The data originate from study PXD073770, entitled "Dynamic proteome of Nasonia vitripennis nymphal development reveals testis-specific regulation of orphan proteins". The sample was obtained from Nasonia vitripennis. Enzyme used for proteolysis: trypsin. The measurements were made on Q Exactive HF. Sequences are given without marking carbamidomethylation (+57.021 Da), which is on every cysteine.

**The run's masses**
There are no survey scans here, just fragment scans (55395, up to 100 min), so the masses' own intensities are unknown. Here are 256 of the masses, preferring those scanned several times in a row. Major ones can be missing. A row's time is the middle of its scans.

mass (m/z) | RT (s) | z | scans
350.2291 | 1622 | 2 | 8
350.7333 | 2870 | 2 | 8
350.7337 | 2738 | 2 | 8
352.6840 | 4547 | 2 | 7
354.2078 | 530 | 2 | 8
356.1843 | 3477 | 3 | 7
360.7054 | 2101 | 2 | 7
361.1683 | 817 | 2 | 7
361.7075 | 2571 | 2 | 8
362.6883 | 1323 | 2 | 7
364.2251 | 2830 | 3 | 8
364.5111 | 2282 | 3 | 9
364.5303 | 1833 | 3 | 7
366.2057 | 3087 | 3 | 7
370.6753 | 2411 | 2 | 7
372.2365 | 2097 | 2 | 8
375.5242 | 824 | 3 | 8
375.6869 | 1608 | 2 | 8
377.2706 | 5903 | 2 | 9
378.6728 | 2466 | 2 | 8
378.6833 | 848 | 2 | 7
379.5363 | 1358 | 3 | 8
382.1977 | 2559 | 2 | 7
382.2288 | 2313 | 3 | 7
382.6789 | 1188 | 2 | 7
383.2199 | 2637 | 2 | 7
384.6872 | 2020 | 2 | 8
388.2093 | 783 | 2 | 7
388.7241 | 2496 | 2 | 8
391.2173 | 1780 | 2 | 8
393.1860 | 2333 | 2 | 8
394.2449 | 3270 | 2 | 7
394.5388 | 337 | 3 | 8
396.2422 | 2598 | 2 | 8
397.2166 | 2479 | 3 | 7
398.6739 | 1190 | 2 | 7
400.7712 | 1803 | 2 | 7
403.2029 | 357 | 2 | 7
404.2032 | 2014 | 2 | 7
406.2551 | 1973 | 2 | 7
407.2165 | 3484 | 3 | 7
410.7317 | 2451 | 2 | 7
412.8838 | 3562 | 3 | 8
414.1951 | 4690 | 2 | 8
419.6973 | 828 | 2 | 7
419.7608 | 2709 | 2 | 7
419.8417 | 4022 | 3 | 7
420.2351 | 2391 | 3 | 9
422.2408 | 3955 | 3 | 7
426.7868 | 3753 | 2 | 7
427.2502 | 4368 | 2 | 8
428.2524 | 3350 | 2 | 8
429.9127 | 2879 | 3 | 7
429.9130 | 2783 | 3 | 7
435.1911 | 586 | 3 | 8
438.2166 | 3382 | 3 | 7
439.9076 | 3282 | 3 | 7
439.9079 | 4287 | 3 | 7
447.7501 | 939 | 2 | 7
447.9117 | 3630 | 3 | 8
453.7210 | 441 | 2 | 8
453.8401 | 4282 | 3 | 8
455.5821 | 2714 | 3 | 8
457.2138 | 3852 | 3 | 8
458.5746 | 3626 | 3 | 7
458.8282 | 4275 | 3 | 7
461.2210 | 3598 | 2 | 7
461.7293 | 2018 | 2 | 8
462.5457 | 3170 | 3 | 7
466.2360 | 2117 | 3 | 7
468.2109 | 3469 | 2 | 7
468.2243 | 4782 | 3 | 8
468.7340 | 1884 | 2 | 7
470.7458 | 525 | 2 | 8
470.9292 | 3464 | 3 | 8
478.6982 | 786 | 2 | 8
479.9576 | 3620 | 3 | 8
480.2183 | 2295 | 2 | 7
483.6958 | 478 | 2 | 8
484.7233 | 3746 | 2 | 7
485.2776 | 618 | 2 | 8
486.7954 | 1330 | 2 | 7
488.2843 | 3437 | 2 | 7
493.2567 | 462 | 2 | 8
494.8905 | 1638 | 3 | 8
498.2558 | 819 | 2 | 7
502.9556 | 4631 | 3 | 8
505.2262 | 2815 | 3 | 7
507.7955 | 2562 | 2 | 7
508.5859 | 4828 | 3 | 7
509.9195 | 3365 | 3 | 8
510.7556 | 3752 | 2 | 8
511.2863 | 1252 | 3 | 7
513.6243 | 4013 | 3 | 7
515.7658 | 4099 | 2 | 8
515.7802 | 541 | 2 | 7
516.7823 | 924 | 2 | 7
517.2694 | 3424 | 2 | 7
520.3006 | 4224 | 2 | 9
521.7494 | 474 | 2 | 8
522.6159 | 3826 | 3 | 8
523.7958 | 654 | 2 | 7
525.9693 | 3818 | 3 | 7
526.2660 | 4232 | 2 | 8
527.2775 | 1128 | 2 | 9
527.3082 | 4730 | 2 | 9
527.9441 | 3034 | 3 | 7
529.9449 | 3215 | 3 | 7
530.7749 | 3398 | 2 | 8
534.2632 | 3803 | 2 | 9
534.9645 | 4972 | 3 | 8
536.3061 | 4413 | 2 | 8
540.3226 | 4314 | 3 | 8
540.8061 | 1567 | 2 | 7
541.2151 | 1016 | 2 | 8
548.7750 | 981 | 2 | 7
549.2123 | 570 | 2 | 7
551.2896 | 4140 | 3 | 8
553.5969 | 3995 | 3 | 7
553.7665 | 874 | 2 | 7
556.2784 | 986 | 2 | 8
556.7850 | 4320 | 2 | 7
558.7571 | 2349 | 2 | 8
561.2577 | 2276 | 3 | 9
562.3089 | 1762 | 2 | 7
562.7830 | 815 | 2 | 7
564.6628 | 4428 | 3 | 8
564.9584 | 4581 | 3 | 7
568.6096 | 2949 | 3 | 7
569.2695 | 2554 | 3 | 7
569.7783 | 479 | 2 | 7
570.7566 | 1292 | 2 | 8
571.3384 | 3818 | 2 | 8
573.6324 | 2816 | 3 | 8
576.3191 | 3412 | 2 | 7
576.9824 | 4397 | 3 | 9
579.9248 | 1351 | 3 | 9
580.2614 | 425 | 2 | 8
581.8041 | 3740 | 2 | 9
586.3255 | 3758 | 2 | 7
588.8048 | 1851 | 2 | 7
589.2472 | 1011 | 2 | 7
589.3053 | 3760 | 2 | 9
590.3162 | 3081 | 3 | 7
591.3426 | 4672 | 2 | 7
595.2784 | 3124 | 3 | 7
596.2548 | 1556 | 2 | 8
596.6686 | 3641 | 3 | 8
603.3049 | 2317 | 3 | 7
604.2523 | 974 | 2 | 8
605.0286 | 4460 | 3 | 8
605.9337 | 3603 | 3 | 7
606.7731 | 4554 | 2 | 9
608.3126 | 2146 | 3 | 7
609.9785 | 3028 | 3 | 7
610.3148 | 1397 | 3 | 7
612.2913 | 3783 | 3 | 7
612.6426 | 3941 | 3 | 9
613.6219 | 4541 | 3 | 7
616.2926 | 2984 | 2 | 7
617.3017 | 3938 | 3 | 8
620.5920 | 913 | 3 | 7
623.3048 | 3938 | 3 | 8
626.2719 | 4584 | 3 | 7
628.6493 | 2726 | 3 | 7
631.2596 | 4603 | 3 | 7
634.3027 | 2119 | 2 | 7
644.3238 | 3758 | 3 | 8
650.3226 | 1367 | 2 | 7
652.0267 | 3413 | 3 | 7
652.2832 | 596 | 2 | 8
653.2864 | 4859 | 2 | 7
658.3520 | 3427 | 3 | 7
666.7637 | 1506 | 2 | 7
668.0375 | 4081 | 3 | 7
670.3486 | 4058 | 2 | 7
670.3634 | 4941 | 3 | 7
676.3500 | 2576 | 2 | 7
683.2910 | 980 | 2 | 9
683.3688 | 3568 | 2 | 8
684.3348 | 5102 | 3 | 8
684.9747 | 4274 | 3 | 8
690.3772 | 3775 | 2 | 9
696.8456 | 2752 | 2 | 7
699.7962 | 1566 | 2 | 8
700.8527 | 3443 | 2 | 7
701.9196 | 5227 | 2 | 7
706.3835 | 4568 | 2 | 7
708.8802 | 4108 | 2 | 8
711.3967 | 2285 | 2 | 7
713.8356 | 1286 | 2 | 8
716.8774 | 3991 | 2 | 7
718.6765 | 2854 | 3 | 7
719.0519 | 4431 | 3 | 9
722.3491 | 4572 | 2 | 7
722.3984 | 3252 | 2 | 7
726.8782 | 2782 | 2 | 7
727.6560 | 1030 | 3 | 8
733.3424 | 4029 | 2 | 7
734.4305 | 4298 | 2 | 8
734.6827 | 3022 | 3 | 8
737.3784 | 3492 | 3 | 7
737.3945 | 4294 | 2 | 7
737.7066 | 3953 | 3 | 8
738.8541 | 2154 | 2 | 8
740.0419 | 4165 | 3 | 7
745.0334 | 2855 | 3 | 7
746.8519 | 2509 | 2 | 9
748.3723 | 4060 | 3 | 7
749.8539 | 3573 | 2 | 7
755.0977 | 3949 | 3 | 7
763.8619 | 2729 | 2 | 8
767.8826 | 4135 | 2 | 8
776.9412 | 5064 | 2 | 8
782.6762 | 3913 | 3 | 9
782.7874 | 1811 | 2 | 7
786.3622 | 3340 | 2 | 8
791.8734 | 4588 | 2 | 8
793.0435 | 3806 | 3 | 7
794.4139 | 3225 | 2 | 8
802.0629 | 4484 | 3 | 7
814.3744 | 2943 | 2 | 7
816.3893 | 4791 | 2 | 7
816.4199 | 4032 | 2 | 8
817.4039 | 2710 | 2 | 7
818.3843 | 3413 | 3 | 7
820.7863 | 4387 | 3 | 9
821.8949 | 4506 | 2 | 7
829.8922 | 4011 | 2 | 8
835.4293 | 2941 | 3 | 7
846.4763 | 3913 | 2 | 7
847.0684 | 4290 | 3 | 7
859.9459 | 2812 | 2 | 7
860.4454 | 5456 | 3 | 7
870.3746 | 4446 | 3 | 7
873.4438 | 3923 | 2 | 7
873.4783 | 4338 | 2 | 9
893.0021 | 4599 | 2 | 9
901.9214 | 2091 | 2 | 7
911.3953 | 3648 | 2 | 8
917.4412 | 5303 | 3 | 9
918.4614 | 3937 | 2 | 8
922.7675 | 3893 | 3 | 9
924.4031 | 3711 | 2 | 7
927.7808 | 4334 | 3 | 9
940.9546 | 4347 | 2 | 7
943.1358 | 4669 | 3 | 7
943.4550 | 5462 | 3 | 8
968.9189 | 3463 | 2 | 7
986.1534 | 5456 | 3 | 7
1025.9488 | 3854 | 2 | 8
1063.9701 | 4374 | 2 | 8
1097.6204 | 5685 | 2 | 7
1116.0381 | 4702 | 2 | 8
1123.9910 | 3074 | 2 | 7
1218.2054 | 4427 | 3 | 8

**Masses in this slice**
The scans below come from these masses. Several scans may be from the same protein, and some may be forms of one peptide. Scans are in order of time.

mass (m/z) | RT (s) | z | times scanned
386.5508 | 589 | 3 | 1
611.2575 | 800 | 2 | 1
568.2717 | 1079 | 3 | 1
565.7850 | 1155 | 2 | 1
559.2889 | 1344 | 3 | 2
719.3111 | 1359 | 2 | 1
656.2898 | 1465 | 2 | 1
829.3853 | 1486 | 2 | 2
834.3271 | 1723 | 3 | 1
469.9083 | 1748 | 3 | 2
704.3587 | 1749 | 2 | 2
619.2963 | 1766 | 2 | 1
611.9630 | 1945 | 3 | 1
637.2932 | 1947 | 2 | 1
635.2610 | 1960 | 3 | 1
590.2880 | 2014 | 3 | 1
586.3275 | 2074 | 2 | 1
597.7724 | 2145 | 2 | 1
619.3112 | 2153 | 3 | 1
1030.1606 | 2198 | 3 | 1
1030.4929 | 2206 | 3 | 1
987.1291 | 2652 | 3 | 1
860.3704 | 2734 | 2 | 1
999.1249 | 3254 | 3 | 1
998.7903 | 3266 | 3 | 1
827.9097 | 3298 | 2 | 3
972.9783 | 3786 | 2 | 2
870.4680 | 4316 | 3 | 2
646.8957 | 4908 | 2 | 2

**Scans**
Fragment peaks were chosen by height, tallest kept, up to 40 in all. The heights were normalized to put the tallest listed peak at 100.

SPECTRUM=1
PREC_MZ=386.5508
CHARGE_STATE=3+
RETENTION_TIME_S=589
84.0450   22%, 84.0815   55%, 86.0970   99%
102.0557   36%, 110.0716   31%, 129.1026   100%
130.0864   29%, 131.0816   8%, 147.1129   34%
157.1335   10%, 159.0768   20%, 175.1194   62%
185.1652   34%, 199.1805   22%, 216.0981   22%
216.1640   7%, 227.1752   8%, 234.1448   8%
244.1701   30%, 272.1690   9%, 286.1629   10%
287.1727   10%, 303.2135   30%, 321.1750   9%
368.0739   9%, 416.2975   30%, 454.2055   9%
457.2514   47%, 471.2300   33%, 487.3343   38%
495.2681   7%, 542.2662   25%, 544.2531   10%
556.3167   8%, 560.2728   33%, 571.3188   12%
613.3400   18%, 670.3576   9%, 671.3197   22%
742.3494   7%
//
Peptide call: QRADAEALKR (99%)
From: Uncharacterized protein (A0A7M7TAN9)
Interpreted peaks:
* 84.05 = E-H2O immonium
* 84.08 = K-NH3 immonium
* 86.10 = L/I immonium
* 102.06 = E immonium
* 175.12 = y1+
* 244.17 = y4++
* 303.21 = y2+
* 416.30 = y3+
* 454.21 = b4-NH3+
* 471.23 = b4+
* 487.33 = y4+
* 542.27 = b5+
* 671.32 = b6+
* 742.35 = b7+

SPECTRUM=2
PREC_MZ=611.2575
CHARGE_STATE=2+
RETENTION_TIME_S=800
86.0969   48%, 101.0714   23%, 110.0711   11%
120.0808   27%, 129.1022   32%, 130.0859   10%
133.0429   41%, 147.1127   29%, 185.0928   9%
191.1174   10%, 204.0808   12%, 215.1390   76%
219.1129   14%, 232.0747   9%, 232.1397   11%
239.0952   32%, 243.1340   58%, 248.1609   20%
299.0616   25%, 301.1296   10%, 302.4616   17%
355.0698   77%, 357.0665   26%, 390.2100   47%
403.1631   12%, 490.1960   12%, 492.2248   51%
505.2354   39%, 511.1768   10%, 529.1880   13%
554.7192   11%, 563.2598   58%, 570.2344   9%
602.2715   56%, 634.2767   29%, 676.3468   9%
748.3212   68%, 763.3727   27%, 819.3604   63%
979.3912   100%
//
Peptide call: LECANEDGTGR (90%)
From: Nidogen (A0A7M7Q578)
Interpreted peaks:
* 86.10 = L/I immonium
* 133.04 = C(cam) immonium
* 204.08 = internal CA-CO
* 215.14 = a2+
* 232.07 = internal CA
* 232.14 = y2+
* 243.13 = b2+
* 390.21 = y4+
* 403.16 = b3+
* 490.20 = y9++
* 505.24 = y5+
* 554.72 = y10++
* 570.23 = b5-H2O+
* 634.28 = y6+
* 748.32 = y7+
* 819.36 = y8+
* 979.39 = y9+
Probably co-isolated: QTDNSLAGCQK, 2+, precursor 611.28. Ions: y1+ 147.11, y4+ 492.22, y5+ 563.26, y6+ 676.35, y7+ 763.37

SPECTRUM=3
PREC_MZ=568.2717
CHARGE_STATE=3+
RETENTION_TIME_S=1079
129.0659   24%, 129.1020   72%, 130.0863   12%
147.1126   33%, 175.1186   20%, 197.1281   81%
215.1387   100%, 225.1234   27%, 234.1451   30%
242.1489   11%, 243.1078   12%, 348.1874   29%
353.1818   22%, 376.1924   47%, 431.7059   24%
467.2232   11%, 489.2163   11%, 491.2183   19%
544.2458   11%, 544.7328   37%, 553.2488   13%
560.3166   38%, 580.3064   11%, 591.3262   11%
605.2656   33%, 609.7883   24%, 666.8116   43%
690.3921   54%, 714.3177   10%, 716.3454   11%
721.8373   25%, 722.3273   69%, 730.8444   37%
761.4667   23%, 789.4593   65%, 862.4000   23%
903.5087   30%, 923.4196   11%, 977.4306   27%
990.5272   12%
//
Peptide call: EIQNLQDEKNDGGSR (99%)
From: Uncharacterized protein (A0A7M7TAN9)
Interpreted peaks:
* 175.12 = y1+
* 215.14 = a2+
* 225.12 = b2-H2O+
* 242.15 = internal IQ
* 243.11 = internal QN
* 353.18 = b3-H2O+
* 376.19 = y4+
* 431.71 = y8++
* 467.22 = b4-H2O+
* 489.22 = y9++
* 491.22 = y5+
* 544.25 = y10-H2O++
* 544.73 = y10-NH3++
* 553.25 = y10++
* 580.31 = b5-H2O+
* 605.27 = y6+
* 609.79 = y11++
* 666.81 = y12++
* 716.35 = y7-NH3+
* 721.84 = y13-H2O++
* 722.33 = y13-NH3++
* 730.84 = y13++
* 862.40 = y8+
* 977.43 = y9+

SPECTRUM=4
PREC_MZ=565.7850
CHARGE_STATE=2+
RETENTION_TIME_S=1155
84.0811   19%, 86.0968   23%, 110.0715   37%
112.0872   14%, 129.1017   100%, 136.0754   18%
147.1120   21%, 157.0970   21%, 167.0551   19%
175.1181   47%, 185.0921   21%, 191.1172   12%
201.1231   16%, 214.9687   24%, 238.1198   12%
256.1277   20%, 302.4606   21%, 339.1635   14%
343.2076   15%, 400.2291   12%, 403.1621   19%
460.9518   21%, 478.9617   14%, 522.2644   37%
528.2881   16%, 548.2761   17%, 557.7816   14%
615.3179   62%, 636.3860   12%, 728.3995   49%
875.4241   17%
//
Peptide call: SPAM[Oxidation]ISQGPAR (99%)
From: Uncharacterized protein (A0A7M7TAN9)
Interpreted peaks:
* 86.10 = L/I immonium
* 112.09 = R-NH3 immonium
* 157.10 = a2+
* 175.12 = y1+
* 185.09 = b2+
* 201.12 = internal IS
* 238.12 = b3-H2O+
* 256.13 = b3+
* 339.16 = b4-CH4SO+
* 343.21 = y3+
* 400.23 = y4+
* 403.16 = b4+
* 522.26 = y10++
* 528.29 = y5+
* 615.32 = y6+
* 728.40 = y7+
* 875.42 = y8+

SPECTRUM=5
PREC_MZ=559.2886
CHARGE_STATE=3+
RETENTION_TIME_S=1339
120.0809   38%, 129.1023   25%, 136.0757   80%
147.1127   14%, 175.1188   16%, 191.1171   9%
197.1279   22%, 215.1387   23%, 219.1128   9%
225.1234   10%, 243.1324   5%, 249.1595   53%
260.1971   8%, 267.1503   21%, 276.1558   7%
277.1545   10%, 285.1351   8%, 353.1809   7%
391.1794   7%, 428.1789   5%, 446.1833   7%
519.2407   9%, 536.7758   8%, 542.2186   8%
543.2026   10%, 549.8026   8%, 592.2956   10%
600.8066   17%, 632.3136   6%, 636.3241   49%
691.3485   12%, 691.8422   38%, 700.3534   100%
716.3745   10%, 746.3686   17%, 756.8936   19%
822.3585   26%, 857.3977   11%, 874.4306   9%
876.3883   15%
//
Peptide call: YLQAQQQVEEQRR (99%)
From: Uncharacterized protein (A0A7M7TAN9)
Interpreted peaks:
* 136.08 = Y immonium
* 175.12 = y1+
* 249.16 = a2+
* 277.15 = b2+
* 536.78 = y8++
* 592.30 = y9-NH3++
* 600.81 = y9++
* 636.32 = y10++
* 691.35 = y11-H2O++
* 691.84 = y11-NH3++
* 700.35 = y11++
* 756.89 = y12++

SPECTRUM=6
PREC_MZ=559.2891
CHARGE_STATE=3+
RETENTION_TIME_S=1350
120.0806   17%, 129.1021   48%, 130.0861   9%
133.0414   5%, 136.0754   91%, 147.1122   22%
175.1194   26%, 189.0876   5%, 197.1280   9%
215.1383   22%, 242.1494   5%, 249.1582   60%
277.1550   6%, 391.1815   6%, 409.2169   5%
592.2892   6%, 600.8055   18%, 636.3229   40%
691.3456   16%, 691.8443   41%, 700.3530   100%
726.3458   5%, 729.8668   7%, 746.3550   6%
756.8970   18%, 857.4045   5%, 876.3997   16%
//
Same precursor as scan 5 and at about the same time. Shared peaks include scan 5's b2+, y1+, y9++, y10++, y11++ and y12++.
Peptide call: YLQAQQQVEEQRR (90%)
From: Uncharacterized protein (A0A7M7TAN9)
Interpreted peaks:
* 136.08 = Y immonium
* 175.12 = y1+
* 242.15 = internal LQ
* 249.16 = a2+
* 277.16 = b2+
* 592.29 = y9-NH3++
* 600.81 = y9++
* 636.32 = y10++
* 691.35 = y11-H2O++
* 691.84 = y11-NH3++
* 700.35 = y11++
* 756.90 = y12++

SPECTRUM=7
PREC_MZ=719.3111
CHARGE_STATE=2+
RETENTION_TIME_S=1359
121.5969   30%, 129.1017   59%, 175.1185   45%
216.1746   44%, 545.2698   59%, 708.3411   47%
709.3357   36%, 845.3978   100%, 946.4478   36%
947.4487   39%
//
Peptide call: GDDGFTHYQQNR (90%)
From: Uncharacterized protein (A0A7M7TAN9)
Interpreted peaks:
* 175.12 = y1+
* 708.34 = y5+
* 845.40 = y6+
* 946.45 = y7+
* 947.45 = y7+ isotope

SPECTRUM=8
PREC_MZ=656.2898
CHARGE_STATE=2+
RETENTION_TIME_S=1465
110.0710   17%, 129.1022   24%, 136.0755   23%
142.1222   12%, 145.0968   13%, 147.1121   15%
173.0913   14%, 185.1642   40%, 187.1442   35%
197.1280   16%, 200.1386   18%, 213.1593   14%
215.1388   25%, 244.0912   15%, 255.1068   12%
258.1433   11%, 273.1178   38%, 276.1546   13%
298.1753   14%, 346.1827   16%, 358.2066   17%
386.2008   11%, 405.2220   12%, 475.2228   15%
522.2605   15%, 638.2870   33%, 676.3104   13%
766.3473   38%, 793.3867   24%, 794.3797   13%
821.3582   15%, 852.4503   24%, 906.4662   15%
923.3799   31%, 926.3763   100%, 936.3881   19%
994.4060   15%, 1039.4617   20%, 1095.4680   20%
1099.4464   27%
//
Peptide call: ASNICQYENGR (99%)
From: Nidogen (A0A7M7Q578)
Interpreted peaks:
* 136.08 = Y immonium
* 255.11 = b3-H2O+
* 273.12 = b3+
* 346.18 = y3+
* 358.21 = a4+
* 386.20 = b4+
* 475.22 = y4+
* 638.29 = y5+
* 766.35 = y6+
* 926.38 = y7+
* 1039.46 = y8+

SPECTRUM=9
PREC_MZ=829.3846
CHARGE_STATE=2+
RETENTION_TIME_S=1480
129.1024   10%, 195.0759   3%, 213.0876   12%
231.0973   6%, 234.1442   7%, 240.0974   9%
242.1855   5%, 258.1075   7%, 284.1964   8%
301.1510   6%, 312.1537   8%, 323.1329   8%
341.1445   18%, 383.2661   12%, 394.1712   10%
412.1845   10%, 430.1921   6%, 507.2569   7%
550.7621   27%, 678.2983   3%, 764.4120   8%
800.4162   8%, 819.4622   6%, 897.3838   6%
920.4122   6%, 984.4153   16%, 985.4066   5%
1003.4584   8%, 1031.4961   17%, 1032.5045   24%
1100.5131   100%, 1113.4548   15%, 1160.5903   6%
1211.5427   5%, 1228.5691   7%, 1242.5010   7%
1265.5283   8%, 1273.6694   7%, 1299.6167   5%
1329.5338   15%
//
Peptide call: EQTAQPPVEASNACR (90%)
From: Uncharacterized protein (A0A7M7TAN9)
Interpreted peaks:
* 240.10 = b2-H2O+
* 258.11 = b2+
* 301.15 = internal QTA
* 341.14 = b3-H2O+
* 412.18 = b4-H2O+
* 430.19 = b4+
* 550.76 = y10++
* 678.30 = y6+
* 1003.46 = y9+
* 1100.51 = y10+
* 1211.54 = y11-NH3+
* 1228.57 = y11+
* 1299.62 = y12+
Probably co-isolated: ETVSEESDQM[Oxidation]CLSK, 2+, precursor 829.84. Ions: b2+ 231.10, y2+ 234.14, y4+ 507.26, y7+ 897.38, y8+ 984.42, y9+ 1113.45, y10+ 1242.50, y11+ 1329.53

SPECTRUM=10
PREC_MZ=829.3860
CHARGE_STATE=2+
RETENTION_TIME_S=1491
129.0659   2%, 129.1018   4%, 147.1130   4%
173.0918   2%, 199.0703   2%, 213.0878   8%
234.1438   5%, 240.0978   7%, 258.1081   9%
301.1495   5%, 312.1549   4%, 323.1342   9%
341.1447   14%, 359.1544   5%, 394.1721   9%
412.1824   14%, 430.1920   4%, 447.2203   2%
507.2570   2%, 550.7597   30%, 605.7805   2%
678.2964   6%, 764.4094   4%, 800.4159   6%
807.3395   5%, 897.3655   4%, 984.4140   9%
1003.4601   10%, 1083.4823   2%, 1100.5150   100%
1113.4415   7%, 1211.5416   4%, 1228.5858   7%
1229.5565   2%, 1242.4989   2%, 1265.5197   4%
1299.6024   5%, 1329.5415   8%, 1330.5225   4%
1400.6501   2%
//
The same precursor as scan 9 and at about the same time. The peaks in common include that scan's b2+, b4+, y6+, y9+, y10+, y10++ and y12+.
Peptide call: EQTAQPPVEASNACR (99%)
From: Uncharacterized protein (A0A7M7TAN9)
Interpreted peaks:
* 173.09 = internal TA
* 240.10 = b2-H2O+
* 258.11 = b2+
* 301.15 = internal QTA
* 341.14 = b3-H2O+
* 359.15 = b3+
* 412.18 = b4-H2O+
* 430.19 = b4+
* 550.76 = y10++
* 605.78 = y11-H2O++
* 678.30 = y6+
* 807.34 = y7+
* 1003.46 = y9+
* 1083.48 = y10-NH3+
* 1100.52 = y10+
* 1211.54 = y11-NH3+
* 1299.60 = y12+
* 1400.65 = y13+

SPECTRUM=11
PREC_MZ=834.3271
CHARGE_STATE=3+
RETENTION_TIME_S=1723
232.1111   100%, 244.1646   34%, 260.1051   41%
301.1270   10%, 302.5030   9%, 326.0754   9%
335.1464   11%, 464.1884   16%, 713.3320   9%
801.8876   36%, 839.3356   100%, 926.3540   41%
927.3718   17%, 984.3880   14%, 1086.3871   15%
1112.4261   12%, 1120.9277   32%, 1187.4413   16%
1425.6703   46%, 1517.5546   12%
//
Peptide call: CVCNTGYKGDGTTCSPYDECR with an M+1 precursor (90%)
From: Nidogen (A0A7M7Q578)
Interpreted peaks:
* 232.11 = a2+
* 260.11 = b2+
* 335.15 = y2+
* 464.19 = y3+
* 839.34 = y6+
* 926.35 = y7+
* 1086.39 = y8+
* 1112.43 = y19-NH3++
* 1120.93 = y19++
* 1187.44 = y9+
* 1517.55 = y13+

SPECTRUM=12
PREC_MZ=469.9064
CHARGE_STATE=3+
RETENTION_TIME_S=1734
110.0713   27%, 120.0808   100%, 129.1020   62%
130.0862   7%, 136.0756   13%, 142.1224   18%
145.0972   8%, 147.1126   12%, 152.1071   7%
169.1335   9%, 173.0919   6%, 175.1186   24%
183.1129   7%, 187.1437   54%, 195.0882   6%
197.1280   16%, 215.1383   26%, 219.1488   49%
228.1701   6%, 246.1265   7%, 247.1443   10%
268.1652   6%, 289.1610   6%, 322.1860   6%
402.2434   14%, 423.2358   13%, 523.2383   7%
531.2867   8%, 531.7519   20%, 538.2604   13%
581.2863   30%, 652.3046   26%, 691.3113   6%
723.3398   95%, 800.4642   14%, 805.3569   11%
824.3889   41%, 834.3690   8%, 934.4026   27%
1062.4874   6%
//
Peptide call: FVVKENCELNR (99%)
From: Uncharacterized protein (A0A7M7TAN9)
Interpreted peaks:
* 120.08 = F immonium
* 175.12 = y1+
* 219.15 = a2+
* 247.14 = b2+
* 289.16 = y2+
* 402.24 = y3+
* 523.24 = y8-NH3++
* 531.29 = y4+
* 531.75 = y8++
* 581.29 = y9++
* 691.31 = y5+
* 805.36 = y6+
* 934.40 = y7+
* 1062.49 = y8+
Probably co-isolated: LTANDTFR, 2+, precursor 469.24. Ions: b2+ 215.14, y2+ 322.19, y3+ 423.24, y4+ 538.26, y5+ 652.30, y6+ 723.34, y7+ 824.39

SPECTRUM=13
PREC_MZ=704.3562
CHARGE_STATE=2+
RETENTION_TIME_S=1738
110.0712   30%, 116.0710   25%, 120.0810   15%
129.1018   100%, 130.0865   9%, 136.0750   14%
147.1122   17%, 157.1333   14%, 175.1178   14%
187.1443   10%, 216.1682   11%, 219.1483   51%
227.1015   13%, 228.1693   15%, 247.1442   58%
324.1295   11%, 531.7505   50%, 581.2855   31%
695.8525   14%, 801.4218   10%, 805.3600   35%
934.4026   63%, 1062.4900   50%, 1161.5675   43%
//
The same neutral mass as scan 12, in a different charge state and at about the same time. Shared peaks include scan 12's b2+, y1+, y6+, y7+, y8+, y8++ and y9++.
Peptide call: FVVKENCELNR (99%)
From: Uncharacterized protein (A0A7M7TAN9)
Interpreted peaks:
* 120.08 = F immonium
* 175.12 = y1+
* 219.15 = a2+
* 228.17 = internal VK
* 247.14 = b2+
* 531.75 = y8++
* 581.29 = y9++
* 695.85 = p-NH3++
* 805.36 = y6+
* 934.40 = y7+
* 1062.49 = y8+
* 1161.57 = y9+

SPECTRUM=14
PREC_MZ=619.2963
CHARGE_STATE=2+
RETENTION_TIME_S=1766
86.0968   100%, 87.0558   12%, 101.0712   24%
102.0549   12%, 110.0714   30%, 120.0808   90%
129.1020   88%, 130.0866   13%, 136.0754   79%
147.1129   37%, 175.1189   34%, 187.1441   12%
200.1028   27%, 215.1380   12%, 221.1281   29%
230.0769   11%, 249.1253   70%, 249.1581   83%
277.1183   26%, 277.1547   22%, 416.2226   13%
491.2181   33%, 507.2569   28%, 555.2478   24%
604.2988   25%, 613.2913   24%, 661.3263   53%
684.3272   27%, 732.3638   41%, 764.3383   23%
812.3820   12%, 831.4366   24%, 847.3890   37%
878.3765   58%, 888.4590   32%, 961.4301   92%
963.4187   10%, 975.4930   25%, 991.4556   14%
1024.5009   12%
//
Peptide call: FEEQQAVMQK (35%)
From: Uncharacterized protein (A0A7M7TAN9), if the peptide is right
Interpreted peaks:
* 101.07 = Q immonium
* 102.05 = E immonium
* 120.08 = F immonium
* 129.10 = y1-H2O+
* 130.09 = y1-NH3+
* 147.11 = y1+
* 249.13 = a2+
* 277.12 = b2+
* 963.42 = b8+
Probably co-isolated: GGGKPESAQASGPNISCLK, 3+, precursor 619.97. Ions: y4+ 507.26, b7+ 613.29, b8+ 684.33, y7+ 831.44, y8+ 888.46, y9+ 975.49

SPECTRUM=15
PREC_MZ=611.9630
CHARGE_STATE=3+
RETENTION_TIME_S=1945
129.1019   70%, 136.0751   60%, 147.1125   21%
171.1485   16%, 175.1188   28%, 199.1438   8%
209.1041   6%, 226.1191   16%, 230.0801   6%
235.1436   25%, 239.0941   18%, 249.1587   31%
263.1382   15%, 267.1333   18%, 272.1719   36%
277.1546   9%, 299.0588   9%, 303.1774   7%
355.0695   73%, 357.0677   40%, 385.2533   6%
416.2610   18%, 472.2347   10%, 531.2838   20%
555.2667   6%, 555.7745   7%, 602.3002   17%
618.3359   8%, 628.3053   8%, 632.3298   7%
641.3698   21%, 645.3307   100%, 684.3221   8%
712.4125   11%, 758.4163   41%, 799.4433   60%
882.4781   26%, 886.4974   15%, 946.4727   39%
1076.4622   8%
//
Peptide call: DKIDSM[Oxidation]QNQINDLQR (99%)
From: Uncharacterized protein (A0A7M7TAN9)
Interpreted peaks:
* 175.12 = y1+
* 226.12 = b2-H2O+
* 303.18 = y2+
* 416.26 = y3+
* 472.23 = b4+
* 531.28 = y4+
* 628.31 = y5-NH3+
* 645.33 = y5+
* 758.42 = y6+
* 1076.46 = b9+
Probably co-isolated: IYM[Oxidation]SAQQIPR, 2+, precursor 611.82. Ions: y2+ 272.17, b2+ 277.15, y3+ 385.25, y5+ 641.37, y6+ 712.41, y7+ 799.44, y8+ 946.47

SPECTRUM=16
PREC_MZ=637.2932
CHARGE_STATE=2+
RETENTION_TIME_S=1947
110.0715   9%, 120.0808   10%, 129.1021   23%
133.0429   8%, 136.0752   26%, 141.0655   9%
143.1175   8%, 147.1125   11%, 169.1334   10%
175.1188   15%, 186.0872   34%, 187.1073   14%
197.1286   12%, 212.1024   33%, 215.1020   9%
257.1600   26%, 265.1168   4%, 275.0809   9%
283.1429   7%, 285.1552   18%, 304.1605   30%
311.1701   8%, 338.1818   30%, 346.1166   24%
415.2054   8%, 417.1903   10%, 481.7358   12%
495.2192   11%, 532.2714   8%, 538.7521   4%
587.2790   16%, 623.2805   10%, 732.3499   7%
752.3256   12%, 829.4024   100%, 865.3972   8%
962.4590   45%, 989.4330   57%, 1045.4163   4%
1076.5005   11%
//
Peptide call: GGAVCPAEIDER (99%)
From: Uncharacterized protein (A0A7M7TAN9)
Interpreted peaks:
* 133.04 = C(cam) immonium
* 175.12 = y1+
* 186.09 = b3+
* 257.16 = a4+
* 285.16 = b4+
* 304.16 = y2+
* 415.21 = y7++
* 495.22 = y8++
* 532.27 = y4+
* 732.35 = y6+
* 829.40 = y7+
* 989.43 = y8+
Probably co-isolated: VPNPIESCTQK, 2+, precursor 636.81. Ions: y1+ 147.11, b2+ 197.13, b3+ 311.17, y5+ 623.28, y6+ 752.33, y8+ 962.46, y9+ 1076.50

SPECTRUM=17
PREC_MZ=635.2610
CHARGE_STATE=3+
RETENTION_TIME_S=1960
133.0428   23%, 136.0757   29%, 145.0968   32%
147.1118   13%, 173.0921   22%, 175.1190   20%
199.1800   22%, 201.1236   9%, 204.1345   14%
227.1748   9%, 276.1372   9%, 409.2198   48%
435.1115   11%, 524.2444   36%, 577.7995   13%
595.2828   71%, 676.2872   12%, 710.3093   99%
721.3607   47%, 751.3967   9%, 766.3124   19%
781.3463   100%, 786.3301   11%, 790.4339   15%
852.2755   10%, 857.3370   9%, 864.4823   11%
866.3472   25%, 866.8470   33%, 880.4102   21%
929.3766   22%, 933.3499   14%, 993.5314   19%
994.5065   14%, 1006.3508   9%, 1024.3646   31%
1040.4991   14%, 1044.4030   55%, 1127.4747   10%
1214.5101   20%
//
Peptide call: ATCGYHSSCVADADSFR (99%)
From: Nidogen (A0A7M7Q578)
Interpreted peaks:
* 133.04 = C(cam) immonium
* 136.08 = Y immonium
* 145.10 = a2+
* 173.09 = b2+
* 175.12 = y1+
* 409.22 = y3+
* 524.24 = y4+
* 595.28 = y5+
* 676.29 = y12++
* 710.31 = y6+
* 781.35 = y7+
* 786.33 = y14++
* 857.34 = y15-H2O++
* 866.35 = y15++
* 866.85 = y15++ isotope
* 880.41 = y8+
* 1006.35 = b9-H2O+
* 1024.36 = b9+
* 1127.47 = y10+
* 1214.51 = y11+

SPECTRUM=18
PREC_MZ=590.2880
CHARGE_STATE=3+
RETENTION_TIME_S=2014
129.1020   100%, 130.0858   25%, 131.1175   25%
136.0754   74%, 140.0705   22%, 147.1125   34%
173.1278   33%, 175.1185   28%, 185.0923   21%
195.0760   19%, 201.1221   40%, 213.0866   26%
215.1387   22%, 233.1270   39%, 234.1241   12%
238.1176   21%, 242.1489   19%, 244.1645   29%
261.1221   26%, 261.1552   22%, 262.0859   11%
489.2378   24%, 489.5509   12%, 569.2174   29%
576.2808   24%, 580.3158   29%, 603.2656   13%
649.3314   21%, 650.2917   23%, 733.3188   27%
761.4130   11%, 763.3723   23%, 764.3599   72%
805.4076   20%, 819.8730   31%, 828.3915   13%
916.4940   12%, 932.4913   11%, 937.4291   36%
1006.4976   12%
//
Peptide call: LQDDYKDKLCEVSR (99%)
From: Uncharacterized protein (A0A7M7TAN9)
Interpreted peaks:
* 136.08 = Y immonium
* 175.12 = y1+
* 242.15 = b2+
* 649.33 = y10++
* 650.29 = y5+
* 763.37 = b6+
* 764.36 = y12++
* 819.87 = y13-NH3++
* 828.39 = y13++
* 1006.50 = b8+

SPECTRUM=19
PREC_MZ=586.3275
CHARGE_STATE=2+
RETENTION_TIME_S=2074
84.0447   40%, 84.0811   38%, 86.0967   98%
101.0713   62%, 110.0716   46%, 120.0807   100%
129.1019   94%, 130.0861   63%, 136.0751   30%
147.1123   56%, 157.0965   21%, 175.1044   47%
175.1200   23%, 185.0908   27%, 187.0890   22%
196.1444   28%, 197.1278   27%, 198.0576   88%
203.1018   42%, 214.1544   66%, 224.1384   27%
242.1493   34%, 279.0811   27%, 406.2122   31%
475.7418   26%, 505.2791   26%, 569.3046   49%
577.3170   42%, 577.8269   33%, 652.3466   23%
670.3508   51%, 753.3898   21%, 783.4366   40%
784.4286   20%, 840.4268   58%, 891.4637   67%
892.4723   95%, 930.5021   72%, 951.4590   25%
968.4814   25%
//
Peptide call: QIFLTGEHVK (99%)
From: Nidogen (A0A7M7Q578)
Interpreted peaks:
* 84.04 = E-H2O immonium
* 84.08 = K-NH3 immonium
* 86.10 = L/I immonium
* 101.07 = a1+
* 110.07 = H immonium
* 120.08 = F immonium
* 129.10 = y1-H2O+
* 130.09 = y1-NH3+
* 147.11 = y1+
* 214.15 = a2+
* 224.14 = b2-H2O+
* 242.15 = b2+
* 569.30 = y5+
* 577.32 = p-H2O++
* 652.35 = y6-H2O+
* 670.35 = y6+
* 783.44 = y7+
* 930.50 = y8+
Probably co-isolated: TTQSTFVQMK, 2+, precursor 585.80. Ions: b2+ 203.10, y3+ 406.21, y4+ 505.28, y6+ 753.39, y7+ 840.43, y8+ 968.48

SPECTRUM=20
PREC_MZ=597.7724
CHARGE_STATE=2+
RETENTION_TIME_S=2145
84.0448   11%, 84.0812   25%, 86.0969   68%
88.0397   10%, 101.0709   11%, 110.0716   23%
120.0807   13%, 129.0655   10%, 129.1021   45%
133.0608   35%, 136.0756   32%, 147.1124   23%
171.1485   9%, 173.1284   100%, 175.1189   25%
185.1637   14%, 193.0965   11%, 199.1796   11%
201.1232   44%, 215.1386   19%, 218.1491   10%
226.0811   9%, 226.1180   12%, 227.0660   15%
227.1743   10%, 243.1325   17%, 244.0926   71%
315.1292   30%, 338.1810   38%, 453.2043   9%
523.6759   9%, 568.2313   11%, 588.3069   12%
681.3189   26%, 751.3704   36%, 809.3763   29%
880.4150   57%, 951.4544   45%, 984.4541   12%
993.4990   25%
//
Peptide call: DQAAQLDDYR (99%)
From: Uncharacterized protein (A0A7M7TAN9)
Interpreted peaks:
* 84.04 = Q-NH3 immonium
* 86.10 = L/I immonium
* 88.04 = a1+
* 101.07 = Q immonium
* 136.08 = Y immonium
* 175.12 = y1+
* 226.08 = b2-H2O+
* 227.07 = b2-NH3+
* 244.09 = b2+
* 315.13 = b3+
* 338.18 = y2+
* 453.20 = y3+
* 568.23 = y4+
* 681.32 = y5+
* 809.38 = y6+
* 880.42 = y7+
* 951.45 = y8+

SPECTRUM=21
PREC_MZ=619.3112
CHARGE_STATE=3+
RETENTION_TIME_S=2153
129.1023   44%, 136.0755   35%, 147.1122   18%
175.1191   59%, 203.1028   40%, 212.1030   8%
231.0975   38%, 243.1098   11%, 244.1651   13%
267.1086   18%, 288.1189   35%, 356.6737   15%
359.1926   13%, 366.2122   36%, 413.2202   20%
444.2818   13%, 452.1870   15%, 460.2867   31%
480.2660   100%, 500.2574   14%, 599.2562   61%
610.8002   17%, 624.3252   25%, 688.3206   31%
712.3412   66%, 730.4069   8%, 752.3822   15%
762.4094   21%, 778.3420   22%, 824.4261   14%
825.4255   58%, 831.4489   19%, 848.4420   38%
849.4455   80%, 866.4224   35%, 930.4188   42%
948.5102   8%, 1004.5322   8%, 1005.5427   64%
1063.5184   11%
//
Peptide call: HEANFLLVNQGM[Oxidation]ATHR with an M+2 precursor (95%)
From: Nidogen (A0A7M7Q578)
Interpreted peaks:
* 175.12 = y1+
* 267.11 = b2+
* 356.67 = b6++
* 413.22 = y3+
* 452.19 = b4+
* 599.26 = b5+
* 624.33 = y6-CH4SO+
* 688.32 = y6+
* 712.34 = b6+
* 752.38 = y7-CH4SO+
* 825.43 = b7+
* 866.42 = y8-CH4SO+
* 930.42 = y8+

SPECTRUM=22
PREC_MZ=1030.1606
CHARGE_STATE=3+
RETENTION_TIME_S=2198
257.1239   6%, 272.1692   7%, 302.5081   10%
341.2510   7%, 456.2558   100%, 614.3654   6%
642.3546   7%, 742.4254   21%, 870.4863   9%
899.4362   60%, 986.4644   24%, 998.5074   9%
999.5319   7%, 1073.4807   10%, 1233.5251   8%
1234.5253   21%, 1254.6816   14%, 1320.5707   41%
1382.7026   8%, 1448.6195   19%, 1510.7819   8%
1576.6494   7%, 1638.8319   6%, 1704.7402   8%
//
Peptide call: KLVCLQQQQQQQQQSCSSPCSVPSPR with an M+2 precursor (99%)
From: Uncharacterized protein (A0A7M7TAN9)
Interpreted peaks:
* 257.12 = internal QQ
* 272.17 = y2+
* 341.25 = b3+
* 456.26 = y4+
* 614.37 = b5+
* 642.35 = y6+
* 742.43 = b6+
* 870.49 = b7+
* 899.44 = y8+
* 986.46 = y9+
* 1233.53 = y11+
* 1234.53 = y11+ isotope
* 1254.68 = b10+
* 1320.57 = y12+
* 1382.70 = b11+
* 1448.62 = y13+
* 1510.78 = b12+
* 1638.83 = b13+
* 1704.74 = y15+

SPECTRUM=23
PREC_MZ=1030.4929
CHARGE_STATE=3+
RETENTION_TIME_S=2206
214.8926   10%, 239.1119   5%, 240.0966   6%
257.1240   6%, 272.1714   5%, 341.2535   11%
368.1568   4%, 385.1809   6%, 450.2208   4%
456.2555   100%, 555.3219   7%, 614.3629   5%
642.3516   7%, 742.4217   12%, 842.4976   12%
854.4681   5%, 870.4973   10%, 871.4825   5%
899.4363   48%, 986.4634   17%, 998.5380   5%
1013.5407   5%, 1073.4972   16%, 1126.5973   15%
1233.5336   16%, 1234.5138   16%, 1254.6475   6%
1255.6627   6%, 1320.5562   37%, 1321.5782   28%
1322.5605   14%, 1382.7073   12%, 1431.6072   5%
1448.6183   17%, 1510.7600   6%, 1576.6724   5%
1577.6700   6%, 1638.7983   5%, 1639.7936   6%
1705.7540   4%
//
Peptide call: KLVCLQQQQQQQQQSCSSPCSVPSPR with an M+3 precursor (98%)
From: Uncharacterized protein (A0A7M7TAN9)
Interpreted peaks:
* 257.12 = internal QQ
* 272.17 = y2+
* 341.25 = b3+
* 385.18 = internal QQQ
* 450.22 = y8++
* 456.26 = y4+
* 555.32 = y5+
* 614.36 = b5+
* 642.35 = y6+
* 742.42 = b6+
* 899.44 = y8+
* 986.46 = y9+
* 998.54 = b8+
* 1073.50 = y10+
* 1126.60 = b9+
* 1233.53 = y11+
* 1254.65 = b10+
* 1320.56 = y12+
* 1382.71 = b11+
* 1431.61 = y13-NH3+
* 1448.62 = y13+
* 1510.76 = b12+
* 1576.67 = y14+
* 1577.67 = y14+ isotope

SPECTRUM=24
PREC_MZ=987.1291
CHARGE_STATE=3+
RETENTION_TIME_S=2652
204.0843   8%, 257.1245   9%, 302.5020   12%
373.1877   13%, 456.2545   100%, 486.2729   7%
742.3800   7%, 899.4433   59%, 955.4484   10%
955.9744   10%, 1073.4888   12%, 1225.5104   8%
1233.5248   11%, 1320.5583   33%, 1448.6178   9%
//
Peptide call: LVCLQQQQQQQQQSCSSPCSVPSPR with an M+1 precursor (85%)
From: Uncharacterized protein (A0A7M7TAN9)
Interpreted peaks:
* 257.12 = internal QQ
* 373.19 = b3+
* 456.25 = y4+
* 486.27 = b4+
* 742.38 = b6+
* 899.44 = y8+
* 1073.49 = y10+
* 1233.52 = y11+
* 1320.56 = y12+
* 1448.62 = y13+

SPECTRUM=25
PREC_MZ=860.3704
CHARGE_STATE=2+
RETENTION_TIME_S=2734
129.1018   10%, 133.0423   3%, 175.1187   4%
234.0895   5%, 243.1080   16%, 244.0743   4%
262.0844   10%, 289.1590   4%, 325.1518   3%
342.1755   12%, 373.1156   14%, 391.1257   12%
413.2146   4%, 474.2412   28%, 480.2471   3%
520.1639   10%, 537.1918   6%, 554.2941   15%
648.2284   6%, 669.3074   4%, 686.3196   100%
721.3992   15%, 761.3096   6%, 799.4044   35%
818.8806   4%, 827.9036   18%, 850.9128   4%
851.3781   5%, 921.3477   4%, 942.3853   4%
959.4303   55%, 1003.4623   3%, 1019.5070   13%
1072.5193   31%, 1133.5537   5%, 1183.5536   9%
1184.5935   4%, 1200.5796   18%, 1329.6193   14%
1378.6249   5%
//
Peptide call: CTEEQLCLPDGQGGR (90%)
From: Nidogen (A0A7M7Q578)
Interpreted peaks:
* 133.04 = a1+
* 175.12 = y1+
* 234.09 = a2+
* 243.11 = internal GQG
* 244.07 = b2-H2O+
* 262.08 = b2+
* 289.16 = y3+
* 373.12 = b3-H2O+
* 391.13 = b3+
* 474.24 = y5+
* 520.16 = b4+
* 648.23 = b5+
* 686.32 = y7+
* 761.31 = b6+
* 799.40 = y8+
* 851.38 = p-H2O++
* 921.35 = b7+
* 959.43 = y9+
* 1072.52 = y10+
* 1183.55 = y11-NH3+
* 1200.58 = y11+
* 1329.62 = y12+

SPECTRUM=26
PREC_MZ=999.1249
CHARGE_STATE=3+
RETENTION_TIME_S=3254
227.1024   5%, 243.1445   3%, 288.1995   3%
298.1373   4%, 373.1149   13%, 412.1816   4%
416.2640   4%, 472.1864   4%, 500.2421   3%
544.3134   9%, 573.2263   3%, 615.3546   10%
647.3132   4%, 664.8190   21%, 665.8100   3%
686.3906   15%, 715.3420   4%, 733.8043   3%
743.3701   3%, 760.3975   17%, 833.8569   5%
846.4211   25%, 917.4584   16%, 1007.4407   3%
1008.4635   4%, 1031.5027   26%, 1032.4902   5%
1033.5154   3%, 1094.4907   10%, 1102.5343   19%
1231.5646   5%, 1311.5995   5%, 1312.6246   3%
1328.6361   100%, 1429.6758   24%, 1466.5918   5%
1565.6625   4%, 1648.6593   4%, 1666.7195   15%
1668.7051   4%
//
Peptide call: NKQEFLSCSPCDVTPEANACAAQQLR with an M+1 precursor (99%)
From: Uncharacterized protein (A0A7M7TAN9)
Interpreted peaks:
* 227.10 = internal PE
* 243.14 = b2+
* 288.20 = y2+
* 298.14 = internal PEA
* 373.11 = internal PCD
* 412.18 = internal PEAN
* 416.26 = y3+
* 472.19 = internal PCDV
* 500.24 = b4+
* 544.31 = y4+
* 615.35 = y5+
* 647.31 = b5+
* 664.82 = y12++
* 686.39 = y6+
* 715.34 = y13++
* 733.80 = b12++
* 743.37 = b6-NH3+
* 760.40 = b6+
* 833.86 = b14++
* 846.42 = y7+
* 917.46 = y8+
* 1031.50 = y9+
* 1094.49 = b9+
* 1102.53 = y10+
* 1231.56 = y11+
* 1311.60 = y12-NH3+
* 1328.64 = y12+
* 1429.68 = y13+
* 1466.59 = b12+
* 1565.66 = b13+
* 1666.72 = b14+

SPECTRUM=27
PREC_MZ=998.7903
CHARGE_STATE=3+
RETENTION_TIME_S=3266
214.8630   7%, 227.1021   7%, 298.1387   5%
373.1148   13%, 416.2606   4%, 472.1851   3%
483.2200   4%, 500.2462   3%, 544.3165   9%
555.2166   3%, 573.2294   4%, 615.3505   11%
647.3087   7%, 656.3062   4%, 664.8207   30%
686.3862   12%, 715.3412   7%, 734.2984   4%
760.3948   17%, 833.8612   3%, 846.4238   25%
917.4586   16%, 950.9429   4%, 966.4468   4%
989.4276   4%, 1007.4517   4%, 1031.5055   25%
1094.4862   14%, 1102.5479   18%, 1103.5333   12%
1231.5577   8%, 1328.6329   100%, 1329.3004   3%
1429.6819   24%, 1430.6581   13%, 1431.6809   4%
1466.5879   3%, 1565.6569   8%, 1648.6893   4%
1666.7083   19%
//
Peptide call: NKQEFLSCSPCDVTPEANACAAQQLR (99%)
From: Uncharacterized protein (A0A7M7TAN9)
Interpreted peaks:
* 227.10 = internal PE
* 298.14 = internal PEA
* 373.11 = internal PCD
* 416.26 = y3+
* 472.19 = internal PCDV
* 483.22 = b4-NH3+
* 500.25 = b4+
* 544.32 = y4+
* 573.23 = internal PCDVT
* 615.35 = y5+
* 647.31 = b5+
* 656.31 = y12-NH3++
* 664.82 = y12++
* 686.39 = y6+
* 715.34 = y13++
* 760.39 = b6+
* 833.86 = b14++
* 846.42 = y7+
* 917.46 = y8+
* 950.94 = y17++
* 1007.45 = b8+
* 1031.51 = y9+
* 1094.49 = b9+
* 1102.55 = y10+
* 1328.63 = y12+
* 1429.68 = y13+
* 1466.59 = b12+
* 1565.66 = b13+
* 1648.69 = b14-H2O+
* 1666.71 = b14+

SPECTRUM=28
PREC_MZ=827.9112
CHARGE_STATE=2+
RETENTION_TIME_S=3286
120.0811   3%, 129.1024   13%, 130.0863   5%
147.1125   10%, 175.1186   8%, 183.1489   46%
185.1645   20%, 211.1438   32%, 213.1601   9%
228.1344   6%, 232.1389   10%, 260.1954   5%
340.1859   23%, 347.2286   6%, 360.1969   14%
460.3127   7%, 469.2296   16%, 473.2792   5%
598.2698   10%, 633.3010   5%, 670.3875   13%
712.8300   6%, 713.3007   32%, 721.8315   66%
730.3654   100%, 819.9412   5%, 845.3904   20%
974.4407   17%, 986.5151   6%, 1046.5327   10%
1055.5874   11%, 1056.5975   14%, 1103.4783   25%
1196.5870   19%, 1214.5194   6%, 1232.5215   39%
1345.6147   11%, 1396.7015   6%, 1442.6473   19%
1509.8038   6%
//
Peptide call: IVPLEEEDPCIQGR (99%)
From: Nidogen (A0A7M7Q578)
Interpreted peaks:
* 175.12 = y1+
* 183.15 = internal PL-CO
* 185.16 = a2+
* 211.14 = internal PL
* 213.16 = b2+
* 232.14 = y2+
* 340.19 = internal PLE
* 360.20 = y3+
* 469.23 = internal PLEE
* 473.28 = y4+
* 598.27 = internal PLEEE
* 712.83 = y12-H2O++
* 713.30 = internal PLEEED
* 721.83 = y12++
* 730.37 = y6+
* 845.39 = y7+
* 974.44 = y8+
* 1103.48 = y9+
* 1214.52 = y10-H2O+
* 1232.52 = y10+
* 1345.61 = y11+
* 1442.65 = y12+
Probably co-isolated: ALRDTLPNEADLSIK, 2+, precursor 828.45. Ions: y1+ 147.11, y2+ 260.20, y3+ 347.23, y4+ 460.31, b6+ 670.39, y9+ 986.52, b11+ 1196.59, b13+ 1396.70

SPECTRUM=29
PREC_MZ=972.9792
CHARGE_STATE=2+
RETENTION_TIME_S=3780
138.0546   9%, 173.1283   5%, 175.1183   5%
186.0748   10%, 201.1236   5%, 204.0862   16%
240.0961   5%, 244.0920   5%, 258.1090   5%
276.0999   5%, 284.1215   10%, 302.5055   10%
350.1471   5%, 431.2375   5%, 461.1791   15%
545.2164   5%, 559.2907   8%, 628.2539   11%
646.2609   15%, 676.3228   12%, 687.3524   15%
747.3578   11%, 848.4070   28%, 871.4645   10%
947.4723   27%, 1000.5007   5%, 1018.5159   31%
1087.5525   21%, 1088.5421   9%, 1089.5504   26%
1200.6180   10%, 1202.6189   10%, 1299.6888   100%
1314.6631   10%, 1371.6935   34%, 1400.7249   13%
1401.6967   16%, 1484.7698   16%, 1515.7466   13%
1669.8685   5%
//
Peptide call: M[Oxidation]QGQIGNLSEALQQAQGR (99%)
From: Uncharacterized protein (A0A7M7TAN9)
Interpreted peaks:
* 175.12 = y1+
* 276.10 = b2+
* 431.24 = y4+
* 461.18 = b4+
* 559.29 = y5+
* 687.35 = y6+
* 871.46 = y8+
* 1000.50 = y9+
* 1087.55 = y10+
* 1200.62 = y11+
* 1314.66 = y12+
* 1371.69 = y13+
* 1484.77 = y14+
* 1669.87 = y16+
Probably co-isolated: ATEQDTPLAAVTASDEGIR, 2+, precursor 972.98. Ions: b5+ 545.22, b6+ 646.26, y6+ 676.32, y7+ 747.36, y8+ 848.41, y9+ 947.47, y10+ 1018.52, y11+ 1089.55, y13+ 1299.69, y14+ 1400.72

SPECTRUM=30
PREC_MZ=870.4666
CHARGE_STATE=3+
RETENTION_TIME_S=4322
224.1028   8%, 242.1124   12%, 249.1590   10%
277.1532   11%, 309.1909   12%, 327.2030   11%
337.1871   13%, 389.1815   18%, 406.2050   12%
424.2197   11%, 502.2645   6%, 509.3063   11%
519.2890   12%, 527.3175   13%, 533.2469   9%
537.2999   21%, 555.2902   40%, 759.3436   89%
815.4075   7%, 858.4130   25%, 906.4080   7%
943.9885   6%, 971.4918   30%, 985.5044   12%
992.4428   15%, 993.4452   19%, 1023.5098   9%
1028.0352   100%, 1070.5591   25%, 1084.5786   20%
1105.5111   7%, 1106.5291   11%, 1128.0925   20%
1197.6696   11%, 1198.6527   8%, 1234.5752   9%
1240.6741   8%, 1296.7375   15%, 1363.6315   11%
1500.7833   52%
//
Peptide call: GPSISLPAGGSGKPYGIVIVPETCPR (90%)
From: Nidogen (A0A7M7Q578)
Interpreted peaks:
* 224.10 = b3-H2O+
* 242.11 = b3+
* 337.19 = b4-H2O+
* 424.22 = b5-H2O+
* 533.25 = y4+
* 537.30 = b6-H2O+
* 759.34 = y6+
* 858.41 = y7+
* 943.99 = y18++
* 971.49 = y8+
* 1028.04 = y20++
* 1070.56 = y9+
* 1084.58 = y21++
* 1128.09 = y22++
* 1240.67 = y11+
* 1500.78 = y13+

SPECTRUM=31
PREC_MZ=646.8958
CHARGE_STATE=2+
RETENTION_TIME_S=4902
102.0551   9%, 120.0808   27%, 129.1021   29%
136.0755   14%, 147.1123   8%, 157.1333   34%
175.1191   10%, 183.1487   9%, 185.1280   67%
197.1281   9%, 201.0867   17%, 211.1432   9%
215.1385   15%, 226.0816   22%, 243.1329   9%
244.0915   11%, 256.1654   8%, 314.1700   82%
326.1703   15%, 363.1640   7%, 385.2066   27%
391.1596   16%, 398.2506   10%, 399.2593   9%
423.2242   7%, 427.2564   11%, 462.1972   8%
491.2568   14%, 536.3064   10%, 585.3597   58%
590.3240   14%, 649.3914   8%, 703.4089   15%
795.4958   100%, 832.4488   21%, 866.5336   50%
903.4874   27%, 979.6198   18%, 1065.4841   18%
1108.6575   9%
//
Peptide call: LAEIAPLPDILK (99%)
From: Uncharacterized protein (A0A7M7TAN9)
Interpreted peaks:
* 102.06 = E immonium
* 129.10 = y1-H2O+
* 147.11 = y1+
* 157.13 = a2+
* 183.15 = internal PL-CO
* 185.13 = b2+
* 201.09 = internal AE
* 211.14 = internal PL
* 215.14 = internal EI-CO
* 243.13 = internal EI
* 314.17 = b3+
* 326.17 = internal LPD
* 385.21 = internal AEIA
* 398.25 = y7++
* 399.26 = a4+
* 423.22 = internal PLPD
* 427.26 = b4+
* 536.31 = internal PLPDI
* 585.36 = y5+
* 649.39 = internal PLPDIL
* 795.50 = y7+
* 866.53 = y8+
* 979.62 = y9+
* 1108.66 = y10+

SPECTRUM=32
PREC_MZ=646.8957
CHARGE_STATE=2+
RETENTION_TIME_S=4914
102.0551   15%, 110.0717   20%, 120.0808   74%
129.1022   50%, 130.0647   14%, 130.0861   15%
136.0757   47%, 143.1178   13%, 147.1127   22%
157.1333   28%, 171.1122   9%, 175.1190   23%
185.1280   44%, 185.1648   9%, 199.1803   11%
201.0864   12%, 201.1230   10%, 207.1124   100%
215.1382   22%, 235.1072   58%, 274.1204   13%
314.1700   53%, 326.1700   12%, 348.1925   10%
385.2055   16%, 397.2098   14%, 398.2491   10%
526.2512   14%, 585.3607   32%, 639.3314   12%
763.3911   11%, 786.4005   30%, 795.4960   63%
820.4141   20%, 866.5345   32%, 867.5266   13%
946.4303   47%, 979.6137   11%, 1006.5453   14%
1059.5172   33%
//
Same precursor as scan 31 and at about the same time. Recurring here: scan 31's b2+, b3+, y1+, y5+, y7+, y7++, y8+ and y9+.
Peptide call: LAEIAPLPDILK (99%)
From: Uncharacterized protein (A0A7M7TAN9)
Interpreted peaks:
* 102.06 = E immonium
* 129.10 = y1-H2O+
* 130.09 = y1-NH3+
* 147.11 = y1+
* 157.13 = a2+
* 185.13 = b2+
* 314.17 = b3+
* 326.17 = internal LPD
* 385.21 = internal AEIA
* 398.25 = y7++
* 585.36 = y5+
* 795.50 = y7+
* 866.53 = y8+
* 979.61 = y9+

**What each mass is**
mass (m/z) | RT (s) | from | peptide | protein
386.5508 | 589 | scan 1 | QRADAEALKR | Uncharacterized protein (A0A7M7TAN9)
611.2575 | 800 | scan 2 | LECANEDGTGR | Nidogen (A0A7M7Q578)
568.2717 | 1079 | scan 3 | EIQNLQDEKNDGGSR | Uncharacterized protein (A0A7M7TAN9)
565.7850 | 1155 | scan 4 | SPAM[Oxidation]ISQGPAR | Uncharacterized protein (A0A7M7TAN9)
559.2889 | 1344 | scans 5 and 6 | YLQAQQQVEEQRR | Uncharacterized protein (A0A7M7TAN9)
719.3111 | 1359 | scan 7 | GDDGFTHYQQNR | Uncharacterized protein (A0A7M7TAN9)
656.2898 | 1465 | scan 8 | ASNICQYENGR | Nidogen (A0A7M7Q578)
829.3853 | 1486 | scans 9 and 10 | EQTAQPPVEASNACR | Uncharacterized protein (A0A7M7TAN9)
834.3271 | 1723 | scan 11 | CVCNTGYKGDGTTCSPYDECR with an M+1 precursor | Nidogen (A0A7M7Q578)
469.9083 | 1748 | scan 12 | FVVKENCELNR | Uncharacterized protein (A0A7M7TAN9)
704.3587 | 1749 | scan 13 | FVVKENCELNR | Uncharacterized protein (A0A7M7TAN9)
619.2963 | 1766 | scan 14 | FEEQQAVMQK (only a guess) | Uncharacterized protein (A0A7M7TAN9), if the peptide is right
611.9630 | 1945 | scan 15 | DKIDSM[Oxidation]QNQINDLQR | Uncharacterized protein (A0A7M7TAN9)
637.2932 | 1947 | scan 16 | GGAVCPAEIDER | Uncharacterized protein (A0A7M7TAN9)
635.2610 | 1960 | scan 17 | ATCGYHSSCVADADSFR | Nidogen (A0A7M7Q578)
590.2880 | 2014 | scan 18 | LQDDYKDKLCEVSR | Uncharacterized protein (A0A7M7TAN9)
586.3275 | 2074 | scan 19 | QIFLTGEHVK | Nidogen (A0A7M7Q578)
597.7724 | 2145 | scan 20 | DQAAQLDDYR | Uncharacterized protein (A0A7M7TAN9)
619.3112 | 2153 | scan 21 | HEANFLLVNQGM[Oxidation]ATHR with an M+2 precursor | Nidogen (A0A7M7Q578)
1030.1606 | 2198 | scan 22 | KLVCLQQQQQQQQQSCSSPCSVPSPR with an M+2 precursor | Uncharacterized protein (A0A7M7TAN9)
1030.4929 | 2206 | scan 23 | KLVCLQQQQQQQQQSCSSPCSVPSPR with an M+3 precursor | Uncharacterized protein (A0A7M7TAN9)
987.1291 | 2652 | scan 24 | LVCLQQQQQQQQQSCSSPCSVPSPR with an M+1 precursor | Uncharacterized protein (A0A7M7TAN9)
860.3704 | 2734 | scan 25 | CTEEQLCLPDGQGGR | Nidogen (A0A7M7Q578)
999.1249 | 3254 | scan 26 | NKQEFLSCSPCDVTPEANACAAQQLR with an M+1 precursor | Uncharacterized protein (A0A7M7TAN9)
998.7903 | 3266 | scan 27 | NKQEFLSCSPCDVTPEANACAAQQLR | Uncharacterized protein (A0A7M7TAN9)
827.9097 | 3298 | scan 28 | IVPLEEEDPCIQGR | Nidogen (A0A7M7Q578)
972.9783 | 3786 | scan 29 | M[Oxidation]QGQIGNLSEALQQAQGR | Uncharacterized protein (A0A7M7TAN9)
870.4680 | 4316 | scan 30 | GPSISLPAGGSGKPYGIVIVPETCPR | Nidogen (A0A7M7Q578)
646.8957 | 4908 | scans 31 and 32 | LAEIAPLPDILK | Uncharacterized protein (A0A7M7TAN9)

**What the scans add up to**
- Scans 1, 3, 4, 5, 6, 7, 9, 10, 12, 13, 15, 16, 18, 20, 22, 23, 24, 26, 27, 29, 31 and 32: 16 peptides of Uncharacterized protein (A0A7M7TAN9). These scans cover residues 336-372, 409-423, 448-459, 481-503, 574-599, 608-631, 701-710, 713-725, 756-767, 799-828 and 935-952 of its 1002 residues. Scan 14 may belong here too.
- Scans 2, 8, 11, 17, 19, 21, 25, 28 and 30: 9 peptides of Nidogen (A0A7M7Q578). These scans cover residues 536-566, 876-896, 1066-1081, 1212-1232 and 1307-1358 of its 1377 residues.